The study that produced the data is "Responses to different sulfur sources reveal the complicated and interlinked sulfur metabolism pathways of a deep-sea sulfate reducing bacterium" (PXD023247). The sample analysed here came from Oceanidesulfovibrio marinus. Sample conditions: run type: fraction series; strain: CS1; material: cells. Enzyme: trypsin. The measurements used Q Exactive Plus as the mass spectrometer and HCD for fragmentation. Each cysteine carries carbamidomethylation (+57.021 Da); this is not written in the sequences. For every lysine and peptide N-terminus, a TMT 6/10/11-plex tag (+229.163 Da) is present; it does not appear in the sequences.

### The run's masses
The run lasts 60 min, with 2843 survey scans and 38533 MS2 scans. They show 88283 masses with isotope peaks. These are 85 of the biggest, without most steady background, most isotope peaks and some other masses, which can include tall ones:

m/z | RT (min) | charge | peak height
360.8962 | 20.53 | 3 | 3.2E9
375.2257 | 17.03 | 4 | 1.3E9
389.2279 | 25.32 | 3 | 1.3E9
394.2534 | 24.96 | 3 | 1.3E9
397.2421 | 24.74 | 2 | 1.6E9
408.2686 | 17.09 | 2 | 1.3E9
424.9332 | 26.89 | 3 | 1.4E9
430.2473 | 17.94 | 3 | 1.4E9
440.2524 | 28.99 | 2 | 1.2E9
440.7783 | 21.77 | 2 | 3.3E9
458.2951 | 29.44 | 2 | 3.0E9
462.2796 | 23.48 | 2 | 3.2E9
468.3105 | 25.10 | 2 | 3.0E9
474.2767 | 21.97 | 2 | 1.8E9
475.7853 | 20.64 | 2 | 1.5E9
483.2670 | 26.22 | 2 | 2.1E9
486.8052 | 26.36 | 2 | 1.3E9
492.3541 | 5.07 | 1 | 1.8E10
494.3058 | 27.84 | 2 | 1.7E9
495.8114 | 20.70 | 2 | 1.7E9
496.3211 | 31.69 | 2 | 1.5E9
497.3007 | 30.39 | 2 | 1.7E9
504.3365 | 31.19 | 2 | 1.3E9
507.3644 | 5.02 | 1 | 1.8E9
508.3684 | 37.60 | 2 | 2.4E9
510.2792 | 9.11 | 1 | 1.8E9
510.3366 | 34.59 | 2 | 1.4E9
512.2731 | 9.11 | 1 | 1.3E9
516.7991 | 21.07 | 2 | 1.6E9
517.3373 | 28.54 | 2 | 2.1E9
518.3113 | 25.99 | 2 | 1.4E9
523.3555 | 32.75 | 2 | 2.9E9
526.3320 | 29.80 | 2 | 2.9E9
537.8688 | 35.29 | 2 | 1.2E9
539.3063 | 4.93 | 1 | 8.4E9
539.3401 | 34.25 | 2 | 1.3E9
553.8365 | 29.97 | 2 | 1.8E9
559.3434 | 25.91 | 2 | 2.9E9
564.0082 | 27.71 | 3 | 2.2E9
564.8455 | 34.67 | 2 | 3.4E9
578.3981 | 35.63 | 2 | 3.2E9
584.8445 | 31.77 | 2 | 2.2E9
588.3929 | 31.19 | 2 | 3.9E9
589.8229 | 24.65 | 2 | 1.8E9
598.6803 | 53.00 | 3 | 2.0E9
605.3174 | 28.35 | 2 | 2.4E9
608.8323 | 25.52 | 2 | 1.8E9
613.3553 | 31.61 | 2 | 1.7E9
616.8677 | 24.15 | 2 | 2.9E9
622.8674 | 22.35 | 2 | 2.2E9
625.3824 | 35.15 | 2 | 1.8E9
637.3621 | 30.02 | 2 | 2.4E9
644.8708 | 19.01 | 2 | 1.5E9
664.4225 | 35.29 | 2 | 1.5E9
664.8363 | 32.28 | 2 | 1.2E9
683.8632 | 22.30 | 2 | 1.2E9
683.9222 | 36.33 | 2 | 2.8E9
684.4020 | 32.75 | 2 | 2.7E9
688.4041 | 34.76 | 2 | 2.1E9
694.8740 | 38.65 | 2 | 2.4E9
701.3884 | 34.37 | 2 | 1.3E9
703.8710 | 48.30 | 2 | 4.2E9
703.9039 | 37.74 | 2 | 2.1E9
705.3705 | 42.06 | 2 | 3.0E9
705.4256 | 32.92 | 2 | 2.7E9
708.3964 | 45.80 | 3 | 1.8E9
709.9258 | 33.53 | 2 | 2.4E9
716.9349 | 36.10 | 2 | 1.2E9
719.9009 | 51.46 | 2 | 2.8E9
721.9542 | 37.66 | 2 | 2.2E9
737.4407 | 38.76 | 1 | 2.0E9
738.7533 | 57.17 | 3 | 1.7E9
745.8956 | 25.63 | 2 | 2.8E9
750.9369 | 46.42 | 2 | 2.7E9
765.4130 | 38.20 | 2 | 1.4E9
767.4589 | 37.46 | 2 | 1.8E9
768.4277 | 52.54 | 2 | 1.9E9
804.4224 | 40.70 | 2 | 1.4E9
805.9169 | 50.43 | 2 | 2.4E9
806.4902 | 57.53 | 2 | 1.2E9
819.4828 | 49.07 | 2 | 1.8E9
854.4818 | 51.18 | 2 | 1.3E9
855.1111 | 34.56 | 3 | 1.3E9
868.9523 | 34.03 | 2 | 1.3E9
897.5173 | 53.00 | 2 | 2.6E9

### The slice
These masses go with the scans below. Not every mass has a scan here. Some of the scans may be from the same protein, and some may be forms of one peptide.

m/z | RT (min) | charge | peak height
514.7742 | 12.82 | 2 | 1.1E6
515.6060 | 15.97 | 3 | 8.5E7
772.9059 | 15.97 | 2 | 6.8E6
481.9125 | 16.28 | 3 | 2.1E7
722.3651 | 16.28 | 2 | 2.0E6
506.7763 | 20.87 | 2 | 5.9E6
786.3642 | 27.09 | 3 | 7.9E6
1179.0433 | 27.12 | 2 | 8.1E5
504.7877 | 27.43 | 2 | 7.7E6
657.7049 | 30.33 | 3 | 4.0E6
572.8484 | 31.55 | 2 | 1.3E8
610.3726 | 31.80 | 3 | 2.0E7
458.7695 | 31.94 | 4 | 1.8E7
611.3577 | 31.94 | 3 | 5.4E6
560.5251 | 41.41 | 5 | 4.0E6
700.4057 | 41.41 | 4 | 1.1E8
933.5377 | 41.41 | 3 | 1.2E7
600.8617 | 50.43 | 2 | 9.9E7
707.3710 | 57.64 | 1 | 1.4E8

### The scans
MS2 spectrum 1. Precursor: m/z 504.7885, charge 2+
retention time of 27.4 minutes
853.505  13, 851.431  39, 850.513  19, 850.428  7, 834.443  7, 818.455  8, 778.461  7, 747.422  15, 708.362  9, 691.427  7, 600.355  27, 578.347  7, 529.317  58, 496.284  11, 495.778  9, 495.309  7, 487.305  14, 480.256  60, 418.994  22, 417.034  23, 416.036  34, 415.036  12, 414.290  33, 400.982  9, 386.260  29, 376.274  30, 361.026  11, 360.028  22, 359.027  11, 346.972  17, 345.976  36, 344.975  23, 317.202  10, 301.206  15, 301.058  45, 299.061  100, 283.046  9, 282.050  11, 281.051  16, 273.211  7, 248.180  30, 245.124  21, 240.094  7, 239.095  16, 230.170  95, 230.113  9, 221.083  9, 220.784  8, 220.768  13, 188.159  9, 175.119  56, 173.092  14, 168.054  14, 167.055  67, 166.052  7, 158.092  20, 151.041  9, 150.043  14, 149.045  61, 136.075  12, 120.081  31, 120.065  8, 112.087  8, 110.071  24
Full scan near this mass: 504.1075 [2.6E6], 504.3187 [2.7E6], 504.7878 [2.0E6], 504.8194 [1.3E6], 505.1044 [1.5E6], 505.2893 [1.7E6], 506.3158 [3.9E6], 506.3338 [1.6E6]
Candidates, best first:
* ALDAFSR (very high, 98%)
Source protein: Tetratricopeptide repeat-containing protein (DQK91_15365, A0A6P1ZDR7)
Peaks accounted for:
y1: 175.119
y4: 480.256
y6: 708.362
b1: 301.206
b2: 414.290
b3: 529.317
b4: 600.355
b5: 747.422
y1-NH3: 158.092
y2-NH3: 245.124
a1: 273.211
p-H2O(2+): 495.778
imm. R-NH3: 112.087
imm. F: 120.081
intact tag: 230.170
p-H2O(2+) isotope: 496.284

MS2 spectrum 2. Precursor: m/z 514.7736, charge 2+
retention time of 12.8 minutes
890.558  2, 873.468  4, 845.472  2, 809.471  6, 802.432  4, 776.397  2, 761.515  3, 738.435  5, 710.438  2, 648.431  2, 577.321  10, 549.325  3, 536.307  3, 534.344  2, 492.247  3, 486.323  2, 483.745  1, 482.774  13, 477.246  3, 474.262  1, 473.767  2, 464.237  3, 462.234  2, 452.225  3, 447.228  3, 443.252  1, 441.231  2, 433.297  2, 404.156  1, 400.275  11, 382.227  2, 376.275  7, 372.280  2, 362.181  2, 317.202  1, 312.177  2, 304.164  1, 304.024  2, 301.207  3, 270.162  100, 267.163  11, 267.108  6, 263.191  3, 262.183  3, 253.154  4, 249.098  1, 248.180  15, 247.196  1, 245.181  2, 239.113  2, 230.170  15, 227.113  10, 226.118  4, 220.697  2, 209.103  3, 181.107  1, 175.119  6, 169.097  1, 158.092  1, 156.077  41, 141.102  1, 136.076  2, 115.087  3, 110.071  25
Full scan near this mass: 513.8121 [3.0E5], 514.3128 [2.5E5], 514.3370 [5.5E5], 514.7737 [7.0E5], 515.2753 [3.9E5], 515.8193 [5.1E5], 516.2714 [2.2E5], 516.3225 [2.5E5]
Candidates, best first:
* SM[Oxidation]LPQAH (very high, 98%)
Source protein: Bifunctional chorismate mutase/prephenate dehydratase (pheA, A0ABX6NGV6)
Peaks accounted for:
y1: 156.077
y2: 227.113
y4: 452.225
b1: 317.202
b2: 464.237
b3: 577.321
b5: 802.432
b6: 873.468
y2-H2O: 209.103
b5-CH4SO: 738.435
b6-CH4SO: 809.471
a3: 549.325
a6: 845.472
p-CH4SO(2+): 482.774
imm. H: 110.071
intact tag: 230.170

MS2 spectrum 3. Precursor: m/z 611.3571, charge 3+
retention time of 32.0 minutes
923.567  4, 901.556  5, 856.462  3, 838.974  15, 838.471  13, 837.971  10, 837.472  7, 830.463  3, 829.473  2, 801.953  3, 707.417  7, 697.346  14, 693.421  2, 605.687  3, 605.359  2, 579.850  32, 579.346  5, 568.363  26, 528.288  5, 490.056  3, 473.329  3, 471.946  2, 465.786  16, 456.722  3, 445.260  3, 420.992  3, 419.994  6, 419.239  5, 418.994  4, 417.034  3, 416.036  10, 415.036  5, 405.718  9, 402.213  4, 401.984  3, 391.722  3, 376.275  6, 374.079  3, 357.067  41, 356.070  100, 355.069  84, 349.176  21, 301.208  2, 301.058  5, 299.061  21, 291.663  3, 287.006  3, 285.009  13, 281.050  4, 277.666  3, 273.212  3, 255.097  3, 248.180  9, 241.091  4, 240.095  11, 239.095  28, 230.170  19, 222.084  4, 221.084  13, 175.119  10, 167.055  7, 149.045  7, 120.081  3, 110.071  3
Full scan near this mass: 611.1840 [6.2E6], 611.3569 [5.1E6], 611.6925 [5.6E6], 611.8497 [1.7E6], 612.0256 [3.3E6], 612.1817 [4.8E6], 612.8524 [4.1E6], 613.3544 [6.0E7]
Candidates, best first:
* AGSHDLVFKPFR (very high, 99%)
Source protein: Bifunctional chorismate mutase/prephenate dehydratase (pheA, A0ABX6NGV6)
Peaks accounted for:
y1: 175.119
y3: 419.239
y5: 923.567
y7(2+): 568.363
b1: 301.208
b3: 445.260
b4(2+): 291.663
b5: 697.346
b5(2+): 349.176
b6(2+): 405.718
b9(2+): 707.417
b11(2+): 829.473
y3-NH3: 402.213
a1: 273.212
p-H2O(3+): 605.359
p-NH3(3+): 605.687
imm. H: 110.071
imm. F: 120.081
intact tag: 230.170

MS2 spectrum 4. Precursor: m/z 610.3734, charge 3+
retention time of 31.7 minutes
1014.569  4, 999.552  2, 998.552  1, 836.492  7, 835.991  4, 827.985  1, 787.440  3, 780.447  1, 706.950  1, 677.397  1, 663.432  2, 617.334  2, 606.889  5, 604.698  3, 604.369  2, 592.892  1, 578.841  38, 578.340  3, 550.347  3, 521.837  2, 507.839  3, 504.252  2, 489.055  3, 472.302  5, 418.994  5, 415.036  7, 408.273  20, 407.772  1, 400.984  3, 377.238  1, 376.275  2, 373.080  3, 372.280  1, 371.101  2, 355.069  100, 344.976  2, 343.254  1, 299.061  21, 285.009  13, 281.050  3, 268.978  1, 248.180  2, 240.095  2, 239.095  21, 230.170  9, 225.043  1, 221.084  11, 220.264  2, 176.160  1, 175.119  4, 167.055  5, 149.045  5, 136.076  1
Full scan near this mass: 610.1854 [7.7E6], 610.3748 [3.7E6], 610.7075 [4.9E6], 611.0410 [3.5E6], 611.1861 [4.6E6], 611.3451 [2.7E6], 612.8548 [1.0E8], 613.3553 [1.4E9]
Candidates, best first:
* LKDQVGLLSGGQR (very high, 99%)
Source protein: ABC transporter ATP-binding protein (DQK91_20675, A0A6P1ZA87)
Peaks accounted for:
y1: 175.119
y5: 504.252
y6: 617.334
y8: 787.440
y10: 1014.569
b1: 343.254
b3(2+): 408.273
b4(2+): 472.302
b5(2+): 521.837
b6(2+): 550.347
b7(2+): 606.889
b8(2+): 663.432
b9(2+): 706.950
p-H2O(3+): 604.369
p-NH3(3+): 604.698
intact tag: 230.170

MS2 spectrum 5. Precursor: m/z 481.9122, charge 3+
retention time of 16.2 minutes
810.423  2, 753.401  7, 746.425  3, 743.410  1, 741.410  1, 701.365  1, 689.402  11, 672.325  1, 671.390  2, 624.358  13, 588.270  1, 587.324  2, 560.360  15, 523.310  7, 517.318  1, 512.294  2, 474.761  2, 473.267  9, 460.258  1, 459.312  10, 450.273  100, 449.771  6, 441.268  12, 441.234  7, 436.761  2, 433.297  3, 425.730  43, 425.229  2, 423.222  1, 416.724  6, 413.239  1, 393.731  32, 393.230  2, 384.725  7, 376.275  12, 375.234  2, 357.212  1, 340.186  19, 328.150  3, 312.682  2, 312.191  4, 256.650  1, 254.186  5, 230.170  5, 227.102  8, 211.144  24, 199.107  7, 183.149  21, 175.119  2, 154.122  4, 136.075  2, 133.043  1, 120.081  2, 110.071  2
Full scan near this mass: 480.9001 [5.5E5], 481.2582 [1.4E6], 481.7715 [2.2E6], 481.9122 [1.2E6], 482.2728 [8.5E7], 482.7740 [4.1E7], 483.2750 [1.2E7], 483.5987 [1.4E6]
Candidates, best first:
* DLENACHSLR (high, 90%)
Source protein: Bifunctional chorismate mutase/prephenate dehydratase (pheA, A0ABX6NGV6)
Peaks accounted for:
y1: 175.119
y3: 375.234
y4: 512.294
y4(2+): 256.650
y5: 672.325
b3: 587.324
b4: 701.365
y5-NH3(2+): 328.150
imm. H: 110.071
imm. C(cam): 133.043
intact tag: 230.170

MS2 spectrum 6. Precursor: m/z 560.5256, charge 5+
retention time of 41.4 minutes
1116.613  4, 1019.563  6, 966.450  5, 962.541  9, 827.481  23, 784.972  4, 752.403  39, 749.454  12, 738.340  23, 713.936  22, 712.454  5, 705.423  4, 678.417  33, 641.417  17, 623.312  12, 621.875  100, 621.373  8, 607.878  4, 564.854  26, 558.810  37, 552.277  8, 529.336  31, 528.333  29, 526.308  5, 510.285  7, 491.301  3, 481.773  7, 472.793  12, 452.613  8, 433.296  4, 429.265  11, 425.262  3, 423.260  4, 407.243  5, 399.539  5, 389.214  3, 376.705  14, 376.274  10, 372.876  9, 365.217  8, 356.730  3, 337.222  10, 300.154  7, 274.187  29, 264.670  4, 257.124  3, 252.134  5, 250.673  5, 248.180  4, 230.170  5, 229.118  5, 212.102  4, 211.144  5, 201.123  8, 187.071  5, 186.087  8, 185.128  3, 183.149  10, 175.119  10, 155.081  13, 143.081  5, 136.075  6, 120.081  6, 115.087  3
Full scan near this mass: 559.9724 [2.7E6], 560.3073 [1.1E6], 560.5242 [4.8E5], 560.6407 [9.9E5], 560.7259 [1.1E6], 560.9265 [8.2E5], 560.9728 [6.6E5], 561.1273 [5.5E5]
Candidates, best first:
* EKEVLANLAAANPGPLPETHLR (very high, 99%)
Source protein: Bifunctional chorismate mutase/prephenate dehydratase (pheA, A0ABX6NGV6)
Peaks accounted for:
y1: 175.119
y3: 425.262
y4: 526.308
y6: 752.403
y6(2+): 376.705
y8: 962.541
y8(2+): 481.773
y9: 1019.563
y9(2+): 510.285
y10: 1116.613
y10(2+): 558.810
y10(3+): 372.876
b3(2+): 423.260
b4(2+): 472.793
b5(2+): 529.336
b6(2+): 564.854
b7(2+): 621.875
b8(2+): 678.417
b9(2+): 713.936
b10(2+): 749.454
b11(2+): 784.972
b9-NH3(2+): 705.423
AA-CO internal: 115.087
AA internal: 143.081
PG internal: 155.081
PL-CO internal: 183.149
LA internal: 185.128
AN internal: 186.087
EV-CO internal: 201.123
PL internal: 211.144
NP internal: 212.102
EV internal: 229.118
PGP internal: 252.134
AAN internal: 257.124
PGPL internal: 365.217
intact tag: 230.170

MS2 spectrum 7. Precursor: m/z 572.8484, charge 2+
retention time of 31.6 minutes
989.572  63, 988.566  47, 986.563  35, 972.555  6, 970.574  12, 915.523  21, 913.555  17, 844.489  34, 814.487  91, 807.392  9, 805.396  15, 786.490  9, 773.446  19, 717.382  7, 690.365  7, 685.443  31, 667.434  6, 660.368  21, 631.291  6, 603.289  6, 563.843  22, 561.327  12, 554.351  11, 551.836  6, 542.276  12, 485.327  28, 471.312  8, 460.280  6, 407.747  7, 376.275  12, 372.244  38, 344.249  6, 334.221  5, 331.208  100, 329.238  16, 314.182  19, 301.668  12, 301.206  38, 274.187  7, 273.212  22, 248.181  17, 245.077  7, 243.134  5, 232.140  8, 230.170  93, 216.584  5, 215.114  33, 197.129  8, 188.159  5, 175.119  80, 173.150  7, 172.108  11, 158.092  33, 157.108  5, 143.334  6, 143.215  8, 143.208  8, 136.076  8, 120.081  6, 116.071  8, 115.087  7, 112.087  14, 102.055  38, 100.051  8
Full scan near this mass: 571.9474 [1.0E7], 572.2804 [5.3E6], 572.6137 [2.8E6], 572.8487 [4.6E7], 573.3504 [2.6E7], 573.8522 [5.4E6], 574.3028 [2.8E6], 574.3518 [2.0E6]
Candidates, best first:
* AALSLEVGR (very high, 99%)
Source protein: Bifunctional chorismate mutase/prephenate dehydratase (pheA, A0ABX6NGV6)
Peaks accounted for:
y1: 175.119
y2: 232.140
y3: 331.208
y6: 660.368
y7: 773.446
y8: 844.489
b1: 301.206
b2: 372.244
b3: 485.327
b5: 685.443
b6: 814.487
b7: 913.555
b8: 970.574
y1-H2O: 157.108
y1-NH3: 158.092
y2-NH3: 215.114
y3-NH3: 314.182
b4-H2O: 554.351
b5-H2O: 667.434
a1: 273.212
a2: 344.249
a6: 786.490
p-H2O(2+): 563.843
LE internal: 243.134
imm. E: 102.055
imm. R-NH3: 112.087
intact tag: 230.170

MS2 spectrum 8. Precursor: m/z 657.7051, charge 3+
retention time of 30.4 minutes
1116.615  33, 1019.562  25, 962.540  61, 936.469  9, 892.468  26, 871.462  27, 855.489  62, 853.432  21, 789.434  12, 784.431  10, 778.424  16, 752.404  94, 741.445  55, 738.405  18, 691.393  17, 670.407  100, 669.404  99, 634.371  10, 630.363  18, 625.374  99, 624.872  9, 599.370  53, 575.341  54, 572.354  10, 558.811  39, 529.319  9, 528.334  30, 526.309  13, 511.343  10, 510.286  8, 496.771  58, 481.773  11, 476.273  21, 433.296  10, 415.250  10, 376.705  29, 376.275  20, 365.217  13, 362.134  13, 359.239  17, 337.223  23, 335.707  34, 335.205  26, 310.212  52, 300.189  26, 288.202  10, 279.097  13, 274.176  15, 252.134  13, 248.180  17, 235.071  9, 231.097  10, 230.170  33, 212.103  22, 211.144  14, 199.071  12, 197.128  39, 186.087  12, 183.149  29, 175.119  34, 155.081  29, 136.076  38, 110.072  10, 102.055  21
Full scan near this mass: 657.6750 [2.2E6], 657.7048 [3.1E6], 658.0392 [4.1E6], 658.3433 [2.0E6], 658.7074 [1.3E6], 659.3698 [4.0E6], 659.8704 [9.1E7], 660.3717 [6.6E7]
Against scan 6, this peptide measures about 827.50 Da lighter. The peaks in common include that scan's y6, y6(2+), y8, y8(2+), y9, y9(2+), y10 and y10(2+).
Candidates, best first:
* ANLAAANPGPLPETHLR (very high, 99%)
Source protein: Bifunctional chorismate mutase/prephenate dehydratase (pheA, A0ABX6NGV6)
Peaks accounted for:
y1: 175.119
y2: 288.202
y4: 526.309
y6: 752.404
y6(2+): 376.705
y8: 962.540
y8(2+): 481.773
y9: 1019.562
y9(2+): 510.286
y10: 1116.615
y10(2+): 558.811
b2: 415.250
b3: 528.334
b4: 599.370
b5: 670.407
b6: 741.445
b7: 855.489
PGP internal: 252.134
PGPL internal: 365.217
imm. E: 102.055
imm. H: 110.072
intact tag: 230.170

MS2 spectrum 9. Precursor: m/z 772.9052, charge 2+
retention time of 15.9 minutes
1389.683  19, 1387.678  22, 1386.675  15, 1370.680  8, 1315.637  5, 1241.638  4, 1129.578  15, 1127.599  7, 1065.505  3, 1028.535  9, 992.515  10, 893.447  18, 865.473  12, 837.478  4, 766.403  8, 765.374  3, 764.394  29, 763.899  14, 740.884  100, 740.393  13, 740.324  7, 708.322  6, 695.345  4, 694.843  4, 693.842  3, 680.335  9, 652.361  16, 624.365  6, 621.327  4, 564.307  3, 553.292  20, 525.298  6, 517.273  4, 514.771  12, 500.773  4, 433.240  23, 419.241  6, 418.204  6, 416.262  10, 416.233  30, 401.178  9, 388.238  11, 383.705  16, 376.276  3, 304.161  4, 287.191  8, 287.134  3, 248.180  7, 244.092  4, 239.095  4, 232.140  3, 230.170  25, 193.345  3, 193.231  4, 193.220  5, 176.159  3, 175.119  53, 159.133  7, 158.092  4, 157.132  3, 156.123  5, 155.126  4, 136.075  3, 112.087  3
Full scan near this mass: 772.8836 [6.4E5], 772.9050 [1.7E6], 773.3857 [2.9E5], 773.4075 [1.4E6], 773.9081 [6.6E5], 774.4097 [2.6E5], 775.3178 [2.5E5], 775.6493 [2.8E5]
Candidates, best first:
* GEHVNVYVNER (very high, 99%)
Source protein: Bifunctional protein PyrR (pyrR, A0A6P1ZJS2)
Peaks accounted for:
y1: 175.119
y2: 304.161
y3: 418.204
y4: 517.273
y5: 680.335
y7: 893.447
y8: 992.515
y9: 1129.578
b1: 287.191
b2: 416.233
b3: 553.292
b4: 652.361
b5: 766.403
b5(2+): 383.705
b6: 865.473
b6(2+): 433.240
b7: 1028.535
b7(2+): 514.771
b8: 1127.599
b8(2+): 564.307
b9: 1241.638
b9(2+): 621.327
b10: 1370.680
y1-NH3: 158.092
y2-NH3: 287.134
y3-NH3: 401.178
a2: 388.238
a3: 525.298
a4: 624.365
a6: 837.478
p-H2O(2+): 763.899
p-NH3(2+): 764.394
NE internal: 244.092
imm. R-NH3: 112.087
imm. Y: 136.075
intact tag: 230.170

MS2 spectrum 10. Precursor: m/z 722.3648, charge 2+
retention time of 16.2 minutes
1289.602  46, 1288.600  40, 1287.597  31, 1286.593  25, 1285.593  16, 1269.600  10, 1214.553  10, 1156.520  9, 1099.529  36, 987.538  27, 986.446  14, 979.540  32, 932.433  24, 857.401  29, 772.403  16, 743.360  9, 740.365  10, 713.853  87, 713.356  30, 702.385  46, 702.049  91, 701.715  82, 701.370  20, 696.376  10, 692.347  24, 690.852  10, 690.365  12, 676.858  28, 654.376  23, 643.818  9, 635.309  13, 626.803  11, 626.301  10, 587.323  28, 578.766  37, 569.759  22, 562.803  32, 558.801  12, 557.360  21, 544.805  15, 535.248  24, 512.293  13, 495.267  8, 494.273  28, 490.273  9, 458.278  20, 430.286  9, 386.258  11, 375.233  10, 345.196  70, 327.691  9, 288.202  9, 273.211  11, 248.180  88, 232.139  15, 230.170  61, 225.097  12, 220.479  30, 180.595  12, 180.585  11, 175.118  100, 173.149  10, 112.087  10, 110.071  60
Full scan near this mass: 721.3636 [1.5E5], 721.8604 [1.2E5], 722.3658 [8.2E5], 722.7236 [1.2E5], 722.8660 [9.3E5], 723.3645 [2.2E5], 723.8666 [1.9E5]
Same neutral mass as scan 5, in a different charge state and at about the same time. Shared peaks include that scan's b3, b4, y1, y3 and y4.
Candidates, best first:
* DLENACHSLR (very high, 99%)
Source protein: Bifunctional chorismate mutase/prephenate dehydratase (pheA, A0ABX6NGV6)
Peaks accounted for:
y1: 175.118
y2: 288.202
y3: 375.233
y4: 512.293
y6: 743.360
y7: 857.401
y8: 986.446
y9: 1099.529
b1: 345.196
b2: 458.278
b3: 587.323
b4: 701.370
b5: 772.403
b6: 932.433
b7(2+): 535.248
b8: 1156.520
b8(2+): 578.766
b9: 1269.600
b9(2+): 635.309
y4-NH3: 495.267
b8-H2O(2+): 569.759
b9-H2O(2+): 626.301
a2: 430.286
p-H2O(2+): 713.356
p-NH3(2+): 713.853
HS internal: 225.097
imm. H: 110.071
imm. R-NH3: 112.087
intact tag: 230.170
b9-H2O(2+) isotope: 626.803

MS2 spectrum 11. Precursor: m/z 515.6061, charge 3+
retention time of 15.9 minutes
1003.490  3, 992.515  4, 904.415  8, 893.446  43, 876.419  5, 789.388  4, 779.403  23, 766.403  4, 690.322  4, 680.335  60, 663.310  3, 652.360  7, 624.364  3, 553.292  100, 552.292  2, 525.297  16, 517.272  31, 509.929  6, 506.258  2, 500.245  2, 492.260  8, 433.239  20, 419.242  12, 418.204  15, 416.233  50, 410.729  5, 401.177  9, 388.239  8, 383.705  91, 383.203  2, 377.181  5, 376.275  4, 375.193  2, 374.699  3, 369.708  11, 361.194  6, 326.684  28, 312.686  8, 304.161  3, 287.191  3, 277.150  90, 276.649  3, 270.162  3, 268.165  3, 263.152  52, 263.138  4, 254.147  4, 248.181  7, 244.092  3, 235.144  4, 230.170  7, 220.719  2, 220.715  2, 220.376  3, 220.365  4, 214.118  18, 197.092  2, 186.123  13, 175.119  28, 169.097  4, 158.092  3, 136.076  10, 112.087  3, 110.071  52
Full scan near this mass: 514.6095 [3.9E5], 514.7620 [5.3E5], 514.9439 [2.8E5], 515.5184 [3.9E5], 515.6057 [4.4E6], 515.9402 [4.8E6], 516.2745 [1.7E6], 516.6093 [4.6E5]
The same neutral mass as scan 9, in a different charge state and at about the same time. Recurring here: scan 9's b6(2+), y1, y2, y3, y4, y5, y7 and y8.
Candidates, best first:
* GEHVNVYVNER (very high, 99%)
Source protein: Bifunctional protein PyrR (pyrR, A0A6P1ZJS2)
Peaks accounted for:
y1: 175.119
y2: 304.161
y3: 418.204
y4: 517.272
y5: 680.335
y6: 779.403
y7: 893.446
y8: 992.515
b1: 287.191
b2: 416.233
b3: 553.292
b3(2+): 277.150
b4: 652.360
b4(2+): 326.684
b5: 766.403
b5(2+): 383.705
b6(2+): 433.239
y1-NH3: 158.092
y3-NH3: 401.177
y4-NH3: 500.245
y5-NH3: 663.310
y7-NH3: 876.419
b5-H2O(2+): 374.699
b5-NH3(2+): 375.193
b7-NH3(2+): 506.258
a2: 388.239
a3: 525.297
a4: 624.364
p-NH3(3+): 509.929
VN-CO internal: 186.123
VN internal: 214.118
VY-CO internal: 235.144
NE internal: 244.092
VY internal: 263.138
NVY internal: 377.181
imm. H: 110.071
imm. R-NH3: 112.087
imm. Y: 136.076
intact tag: 230.170

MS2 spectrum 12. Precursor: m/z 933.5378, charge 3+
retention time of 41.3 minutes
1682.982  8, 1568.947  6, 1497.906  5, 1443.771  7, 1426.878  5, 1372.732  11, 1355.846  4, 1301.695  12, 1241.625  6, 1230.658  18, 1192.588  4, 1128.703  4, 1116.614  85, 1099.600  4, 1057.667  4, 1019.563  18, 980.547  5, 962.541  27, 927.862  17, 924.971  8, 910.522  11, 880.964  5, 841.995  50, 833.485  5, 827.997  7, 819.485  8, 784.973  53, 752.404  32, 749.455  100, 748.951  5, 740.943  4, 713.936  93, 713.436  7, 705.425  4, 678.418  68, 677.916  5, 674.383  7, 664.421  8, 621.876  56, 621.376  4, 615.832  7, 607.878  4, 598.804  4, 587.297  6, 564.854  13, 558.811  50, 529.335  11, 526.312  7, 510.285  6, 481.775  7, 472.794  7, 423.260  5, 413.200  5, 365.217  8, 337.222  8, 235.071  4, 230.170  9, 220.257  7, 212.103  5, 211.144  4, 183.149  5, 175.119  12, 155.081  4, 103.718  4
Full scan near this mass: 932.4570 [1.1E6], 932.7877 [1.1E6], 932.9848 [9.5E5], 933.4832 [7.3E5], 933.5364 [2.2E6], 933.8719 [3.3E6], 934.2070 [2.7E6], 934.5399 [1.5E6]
The same neutral mass as scan 6, in a different charge state and at about the same time. The peaks in common include scan 6's y4, y6, y8, y8(2+), y9, y9(2+), y10 and y10(2+).
Candidates, best first:
* EKEVLANLAAANPGPLPETHLR (very high, 99%)
Source protein: Bifunctional chorismate mutase/prephenate dehydratase (pheA, A0ABX6NGV6)
Peaks accounted for:
y1: 175.119
y4: 526.312
y6: 752.404
y8: 962.541
y8(2+): 481.775
y9: 1019.563
y9(2+): 510.285
y10: 1116.614
y10(2+): 558.811
y11: 1230.658
y11(2+): 615.832
y12: 1301.695
y13: 1372.732
y14: 1443.771
b3(2+): 423.260
b4(2+): 472.794
b5: 1057.667
b5(2+): 529.335
b6: 1128.703
b6(2+): 564.854
b7(2+): 621.876
b8(2+): 678.418
b9: 1426.878
b9(2+): 713.936
b10: 1497.906
b10(2+): 749.455
b11: 1568.947
b11(2+): 784.973
b12: 1682.982
b12(2+): 841.995
b9-NH3(2+): 705.425
b10-NH3(2+): 740.943
b12-NH3(2+): 833.485
b14-NH3(2+): 910.522
p-NH3(3+): 927.862
PG internal: 155.081
PL-CO internal: 183.149
PL internal: 211.144
NP internal: 212.103
PGPL internal: 365.217
intact tag: 230.170

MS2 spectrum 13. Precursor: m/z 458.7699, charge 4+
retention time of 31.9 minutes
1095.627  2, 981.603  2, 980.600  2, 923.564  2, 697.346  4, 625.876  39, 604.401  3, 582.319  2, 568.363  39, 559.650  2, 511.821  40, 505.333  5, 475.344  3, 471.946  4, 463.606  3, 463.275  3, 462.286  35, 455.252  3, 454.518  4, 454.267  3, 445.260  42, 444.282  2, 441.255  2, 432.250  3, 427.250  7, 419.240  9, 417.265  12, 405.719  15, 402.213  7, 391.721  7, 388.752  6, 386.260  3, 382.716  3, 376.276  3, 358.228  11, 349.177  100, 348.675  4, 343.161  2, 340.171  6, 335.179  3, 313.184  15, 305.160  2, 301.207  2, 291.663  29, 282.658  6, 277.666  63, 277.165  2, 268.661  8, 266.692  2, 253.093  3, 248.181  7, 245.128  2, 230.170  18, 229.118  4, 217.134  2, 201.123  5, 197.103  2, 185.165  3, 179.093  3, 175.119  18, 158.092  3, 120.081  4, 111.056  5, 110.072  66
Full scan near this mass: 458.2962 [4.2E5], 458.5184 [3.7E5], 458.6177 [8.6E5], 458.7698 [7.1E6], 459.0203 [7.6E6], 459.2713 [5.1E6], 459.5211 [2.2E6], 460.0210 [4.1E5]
The same neutral mass as scan 3, in a different charge state and at about the same time. Shared peaks include scan 3's b4(2+), b5, b5(2+), b6(2+), y1, y3, y5 and y7(2+).
Candidates, best first:
* AGSHDLVFKPFR (very high, 99%)
Source protein: Bifunctional chorismate mutase/prephenate dehydratase (pheA, A0ABX6NGV6)
Peaks accounted for:
y1: 175.119
y3: 419.240
y4(2+): 388.752
y5: 923.564
y5(2+): 462.286
y6(2+): 511.821
y7(2+): 568.363
y8(2+): 625.876
y9(3+): 463.275
b1: 301.207
b2: 358.228
b3: 445.260
b4: 582.319
b4(2+): 291.663
b5: 697.346
b5(2+): 349.177
b6(2+): 405.719
b7(2+): 455.252
b9(3+): 471.946
y1-NH3: 158.092
y2-NH3: 305.160
y3-NH3: 402.213
b3-H2O: 427.250
b4-H2O(2+): 282.658
b5-H2O(2+): 340.171
a3: 417.265
p-H2O(4+): 454.267
DL-CO internal: 201.123
PF-CO internal: 217.134
DL internal: 229.118
PF internal: 245.128
HD internal: 253.093
FK internal: 505.333
VFK internal: 604.401
imm. H: 110.072
imm. F: 120.081
intact tag: 230.170
p-H2O(4+) isotope: 454.518
y9(3+) isotope: 463.606

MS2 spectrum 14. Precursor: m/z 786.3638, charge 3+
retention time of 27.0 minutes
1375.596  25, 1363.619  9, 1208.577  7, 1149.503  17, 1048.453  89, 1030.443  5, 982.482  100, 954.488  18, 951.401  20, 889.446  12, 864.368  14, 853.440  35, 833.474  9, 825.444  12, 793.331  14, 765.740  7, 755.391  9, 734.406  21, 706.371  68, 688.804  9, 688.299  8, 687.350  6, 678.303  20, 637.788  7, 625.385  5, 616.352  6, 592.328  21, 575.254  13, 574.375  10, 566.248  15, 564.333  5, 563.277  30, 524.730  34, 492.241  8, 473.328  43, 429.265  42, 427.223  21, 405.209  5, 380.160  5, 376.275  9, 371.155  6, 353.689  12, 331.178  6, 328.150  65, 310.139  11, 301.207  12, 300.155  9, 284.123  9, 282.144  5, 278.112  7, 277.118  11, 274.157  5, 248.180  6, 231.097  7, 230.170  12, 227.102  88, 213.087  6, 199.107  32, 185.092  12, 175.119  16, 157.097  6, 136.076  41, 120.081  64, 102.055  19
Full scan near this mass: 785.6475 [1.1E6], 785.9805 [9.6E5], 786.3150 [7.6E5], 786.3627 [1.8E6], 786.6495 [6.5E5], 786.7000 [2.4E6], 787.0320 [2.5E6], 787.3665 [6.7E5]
Candidates, best first:
* AQYNFEPETPSADDASTER (very high, 99%)
Source protein: Bifunctional chorismate mutase/prephenate dehydratase (pheA, A0ABX6NGV6)
Peaks accounted for:
y1: 175.119
y3: 405.209
y4: 492.241
y5: 563.277
y5(2+): 282.144
y6: 678.303
y7: 793.331
y8: 864.368
y9: 951.401
y10: 1048.453
y10(2+): 524.730
y11: 1149.503
y11(2+): 575.254
y13: 1375.596
y13(2+): 688.299
b1: 301.207
b2: 429.265
b3: 592.328
b4: 706.371
b5: 853.440
b6: 982.482
b8: 1208.577
y10-H2O: 1030.443
y11-H2O(2+): 566.248
a3: 564.333
a5: 825.444
a6: 954.488
PS-CO internal: 157.097
PS internal: 185.092
TP internal: 199.107
ET-H2O internal: 213.087
EP internal: 227.102
ET internal: 231.097
FE internal: 277.118
YN internal: 278.112
PET-H2O internal: 310.139
PET internal: 328.150
PSAD internal: 371.155
imm. E: 102.055
imm. F: 120.081
imm. Y: 136.076
intact tag: 230.170
y13(2+) isotope: 688.804

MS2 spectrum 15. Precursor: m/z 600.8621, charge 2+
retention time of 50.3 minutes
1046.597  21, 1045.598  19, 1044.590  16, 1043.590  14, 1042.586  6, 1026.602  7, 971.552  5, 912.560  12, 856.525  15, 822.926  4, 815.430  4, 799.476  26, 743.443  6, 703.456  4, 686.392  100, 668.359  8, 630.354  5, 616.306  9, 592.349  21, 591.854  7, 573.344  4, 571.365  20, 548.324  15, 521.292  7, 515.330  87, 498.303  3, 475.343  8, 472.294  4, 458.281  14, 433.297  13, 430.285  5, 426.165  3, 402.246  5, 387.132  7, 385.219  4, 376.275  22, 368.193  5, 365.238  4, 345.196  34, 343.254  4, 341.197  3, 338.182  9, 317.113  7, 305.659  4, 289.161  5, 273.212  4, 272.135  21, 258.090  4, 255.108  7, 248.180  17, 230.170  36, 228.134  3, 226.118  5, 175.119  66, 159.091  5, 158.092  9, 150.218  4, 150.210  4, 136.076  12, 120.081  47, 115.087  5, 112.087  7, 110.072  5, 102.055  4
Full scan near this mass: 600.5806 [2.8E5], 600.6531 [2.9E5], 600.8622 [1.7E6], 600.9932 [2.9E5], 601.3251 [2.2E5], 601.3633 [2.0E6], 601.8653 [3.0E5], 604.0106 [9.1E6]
Candidates, best first:
* DLLDILNR (very high, 99%)
Source protein: Bifunctional chorismate mutase/prephenate dehydratase (pheA, A0ABX6NGV6)
Peaks accounted for:
y1: 175.119
y2: 289.161
y3: 402.246
y4: 515.330
y5: 630.354
y6: 743.443
y7: 856.525
b1: 345.196
b2: 458.281
b3: 571.365
b4: 686.392
b5: 799.476
b6: 912.560
b7: 1026.602
y1-NH3: 158.092
y2-NH3: 272.135
y3-NH3: 385.219
y4-NH3: 498.303
a2: 430.285
p-H2O(2+): 591.854
p-NH3(2+): 592.349
LN internal: 228.134
imm. R-NH3: 112.087
intact tag: 230.170

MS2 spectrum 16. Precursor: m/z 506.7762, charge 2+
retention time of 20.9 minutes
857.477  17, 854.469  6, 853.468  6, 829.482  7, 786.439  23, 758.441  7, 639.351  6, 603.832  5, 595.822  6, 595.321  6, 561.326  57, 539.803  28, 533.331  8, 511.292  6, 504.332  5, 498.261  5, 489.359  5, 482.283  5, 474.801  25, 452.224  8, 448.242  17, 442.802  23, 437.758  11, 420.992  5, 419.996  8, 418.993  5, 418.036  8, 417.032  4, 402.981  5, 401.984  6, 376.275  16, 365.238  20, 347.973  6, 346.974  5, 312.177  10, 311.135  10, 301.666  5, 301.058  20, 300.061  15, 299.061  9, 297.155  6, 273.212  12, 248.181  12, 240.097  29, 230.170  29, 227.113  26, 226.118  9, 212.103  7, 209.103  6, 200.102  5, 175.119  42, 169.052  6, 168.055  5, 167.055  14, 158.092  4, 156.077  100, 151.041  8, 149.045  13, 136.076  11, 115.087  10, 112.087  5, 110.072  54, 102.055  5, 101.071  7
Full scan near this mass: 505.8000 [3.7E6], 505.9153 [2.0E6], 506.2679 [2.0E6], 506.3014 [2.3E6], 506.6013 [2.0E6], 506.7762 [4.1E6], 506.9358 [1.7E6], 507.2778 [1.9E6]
Against scan 2, this peptide measures about 15.99 Da lighter. The peaks in common include that scan's y1, y2 and y4. Shifted by that mass: that scan's b2 to 448.242, b3 to 561.326, b5 to 786.439, b6 to 857.477.
Candidates, best first:
* SMLPQAH (high, 85%)
* another sequence or form (very low, 15%)
Source protein: Bifunctional chorismate mutase/prephenate dehydratase (pheA, A0ABX6NGV6)
Peaks accounted for:
y1: 156.077
y2: 227.113
y4: 452.224
b2: 448.242
b3: 561.326
b5: 786.439
b6: 857.477
y2-H2O: 209.103
a3: 533.331
a5: 758.441
a6: 829.482
p-NH3(2+): 498.261
PQA internal: 297.155
imm. Q: 101.071
imm. H: 110.072
intact tag: 230.170

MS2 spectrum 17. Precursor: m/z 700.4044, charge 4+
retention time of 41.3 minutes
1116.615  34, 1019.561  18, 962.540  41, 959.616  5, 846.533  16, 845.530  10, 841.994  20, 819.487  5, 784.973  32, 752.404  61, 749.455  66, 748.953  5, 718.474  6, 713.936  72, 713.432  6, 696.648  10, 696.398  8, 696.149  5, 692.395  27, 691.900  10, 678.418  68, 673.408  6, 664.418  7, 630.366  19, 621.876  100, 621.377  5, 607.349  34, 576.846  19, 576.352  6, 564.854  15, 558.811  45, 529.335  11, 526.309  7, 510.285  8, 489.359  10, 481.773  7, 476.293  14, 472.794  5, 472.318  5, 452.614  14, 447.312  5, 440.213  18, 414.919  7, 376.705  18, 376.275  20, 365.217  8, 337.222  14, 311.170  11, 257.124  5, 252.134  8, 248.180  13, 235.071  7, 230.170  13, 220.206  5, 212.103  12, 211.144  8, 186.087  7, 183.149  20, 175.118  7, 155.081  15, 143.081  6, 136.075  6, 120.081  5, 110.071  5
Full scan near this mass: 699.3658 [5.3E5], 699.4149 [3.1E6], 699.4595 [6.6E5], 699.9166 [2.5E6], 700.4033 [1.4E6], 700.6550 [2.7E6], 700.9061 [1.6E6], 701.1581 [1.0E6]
Same neutral mass as scan 12, in a different charge state and at about the same time. Shared peaks include that scan's y4, y6, y8, y8(2+), y9, y9(2+), y10 and y10(2+).
Candidates, best first:
* EKEVLANLAAANPGPLPETHLR (very high, 99%)
Source protein: Bifunctional chorismate mutase/prephenate dehydratase (pheA, A0ABX6NGV6)
Peaks accounted for:
y1: 175.118
y4: 526.309
y6: 752.404
y6(2+): 376.705
y8: 962.540
y8(2+): 481.773
y9: 1019.561
y9(2+): 510.285
y10: 1116.615
y10(2+): 558.811
b4(2+): 472.794
b5(2+): 529.335
b6(2+): 564.854
b7(2+): 621.876
b8(2+): 678.418
b9(2+): 713.936
b10(2+): 749.455
b11(2+): 784.973
b12(2+): 841.994
p-NH3(4+): 696.149
AA internal: 143.081
PG internal: 155.081
PL-CO internal: 183.149
AN internal: 186.087
PL internal: 211.144
NP internal: 212.103
PGP internal: 252.134
AAN internal: 257.124
PGPL internal: 365.217
imm. H: 110.071
intact tag: 230.170
p-NH3(4+) isotope: 696.398
p-NH3(4+) 2nd isotope: 696.648

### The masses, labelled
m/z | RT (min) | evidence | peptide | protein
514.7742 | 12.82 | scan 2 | SM[Oxidation]LPQAH | pheA
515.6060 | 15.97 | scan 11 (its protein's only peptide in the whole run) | GEHVNVYVNER | pyrR (rests on one peptide)
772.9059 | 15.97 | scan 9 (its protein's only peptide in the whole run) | GEHVNVYVNER | pyrR (rests on one peptide)
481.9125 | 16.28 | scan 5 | DLENACHSLR | pheA
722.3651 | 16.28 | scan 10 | DLENACHSLR | pheA
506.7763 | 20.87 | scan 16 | SMLPQAH | pheA
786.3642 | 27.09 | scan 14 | AQYNFEPETPSADDASTER | pheA
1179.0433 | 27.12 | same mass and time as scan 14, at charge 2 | AQYNFEPETPSADDASTER | pheA
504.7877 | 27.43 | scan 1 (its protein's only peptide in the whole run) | ALDAFSR | Tetratricopeptide repeat-containing protein (A0A6P1ZDR7) (rests on one peptide)
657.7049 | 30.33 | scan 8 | ANLAAANPGPLPETHLR | pheA
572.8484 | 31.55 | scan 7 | AALSLEVGR | pheA
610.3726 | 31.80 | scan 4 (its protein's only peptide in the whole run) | LKDQVGLLSGGQR | ABC transporter ATP-binding protein (A0A6P1ZA87) (rests on one peptide)
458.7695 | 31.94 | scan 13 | AGSHDLVFKPFR | pheA
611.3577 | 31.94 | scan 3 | AGSHDLVFKPFR | pheA
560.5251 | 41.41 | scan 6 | EKEVLANLAAANPGPLPETHLR | pheA
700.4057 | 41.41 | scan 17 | EKEVLANLAAANPGPLPETHLR | pheA
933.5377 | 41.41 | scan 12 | EKEVLANLAAANPGPLPETHLR | pheA
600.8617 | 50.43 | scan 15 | DLLDILNR | pheA
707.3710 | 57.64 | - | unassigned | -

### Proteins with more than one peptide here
- Scans 2, 3, 5, 6, 7, 8, 10, 12, 13, 14, 15, 16 and 17: 8 peptides of Bifunctional chorismate mutase/prephenate dehydratase (pheA, A0ABX6NGV6). These scans cover residues 3-21, 35-42, 44-52, 55-88, 219-225 and 361-370 of its 394 residues.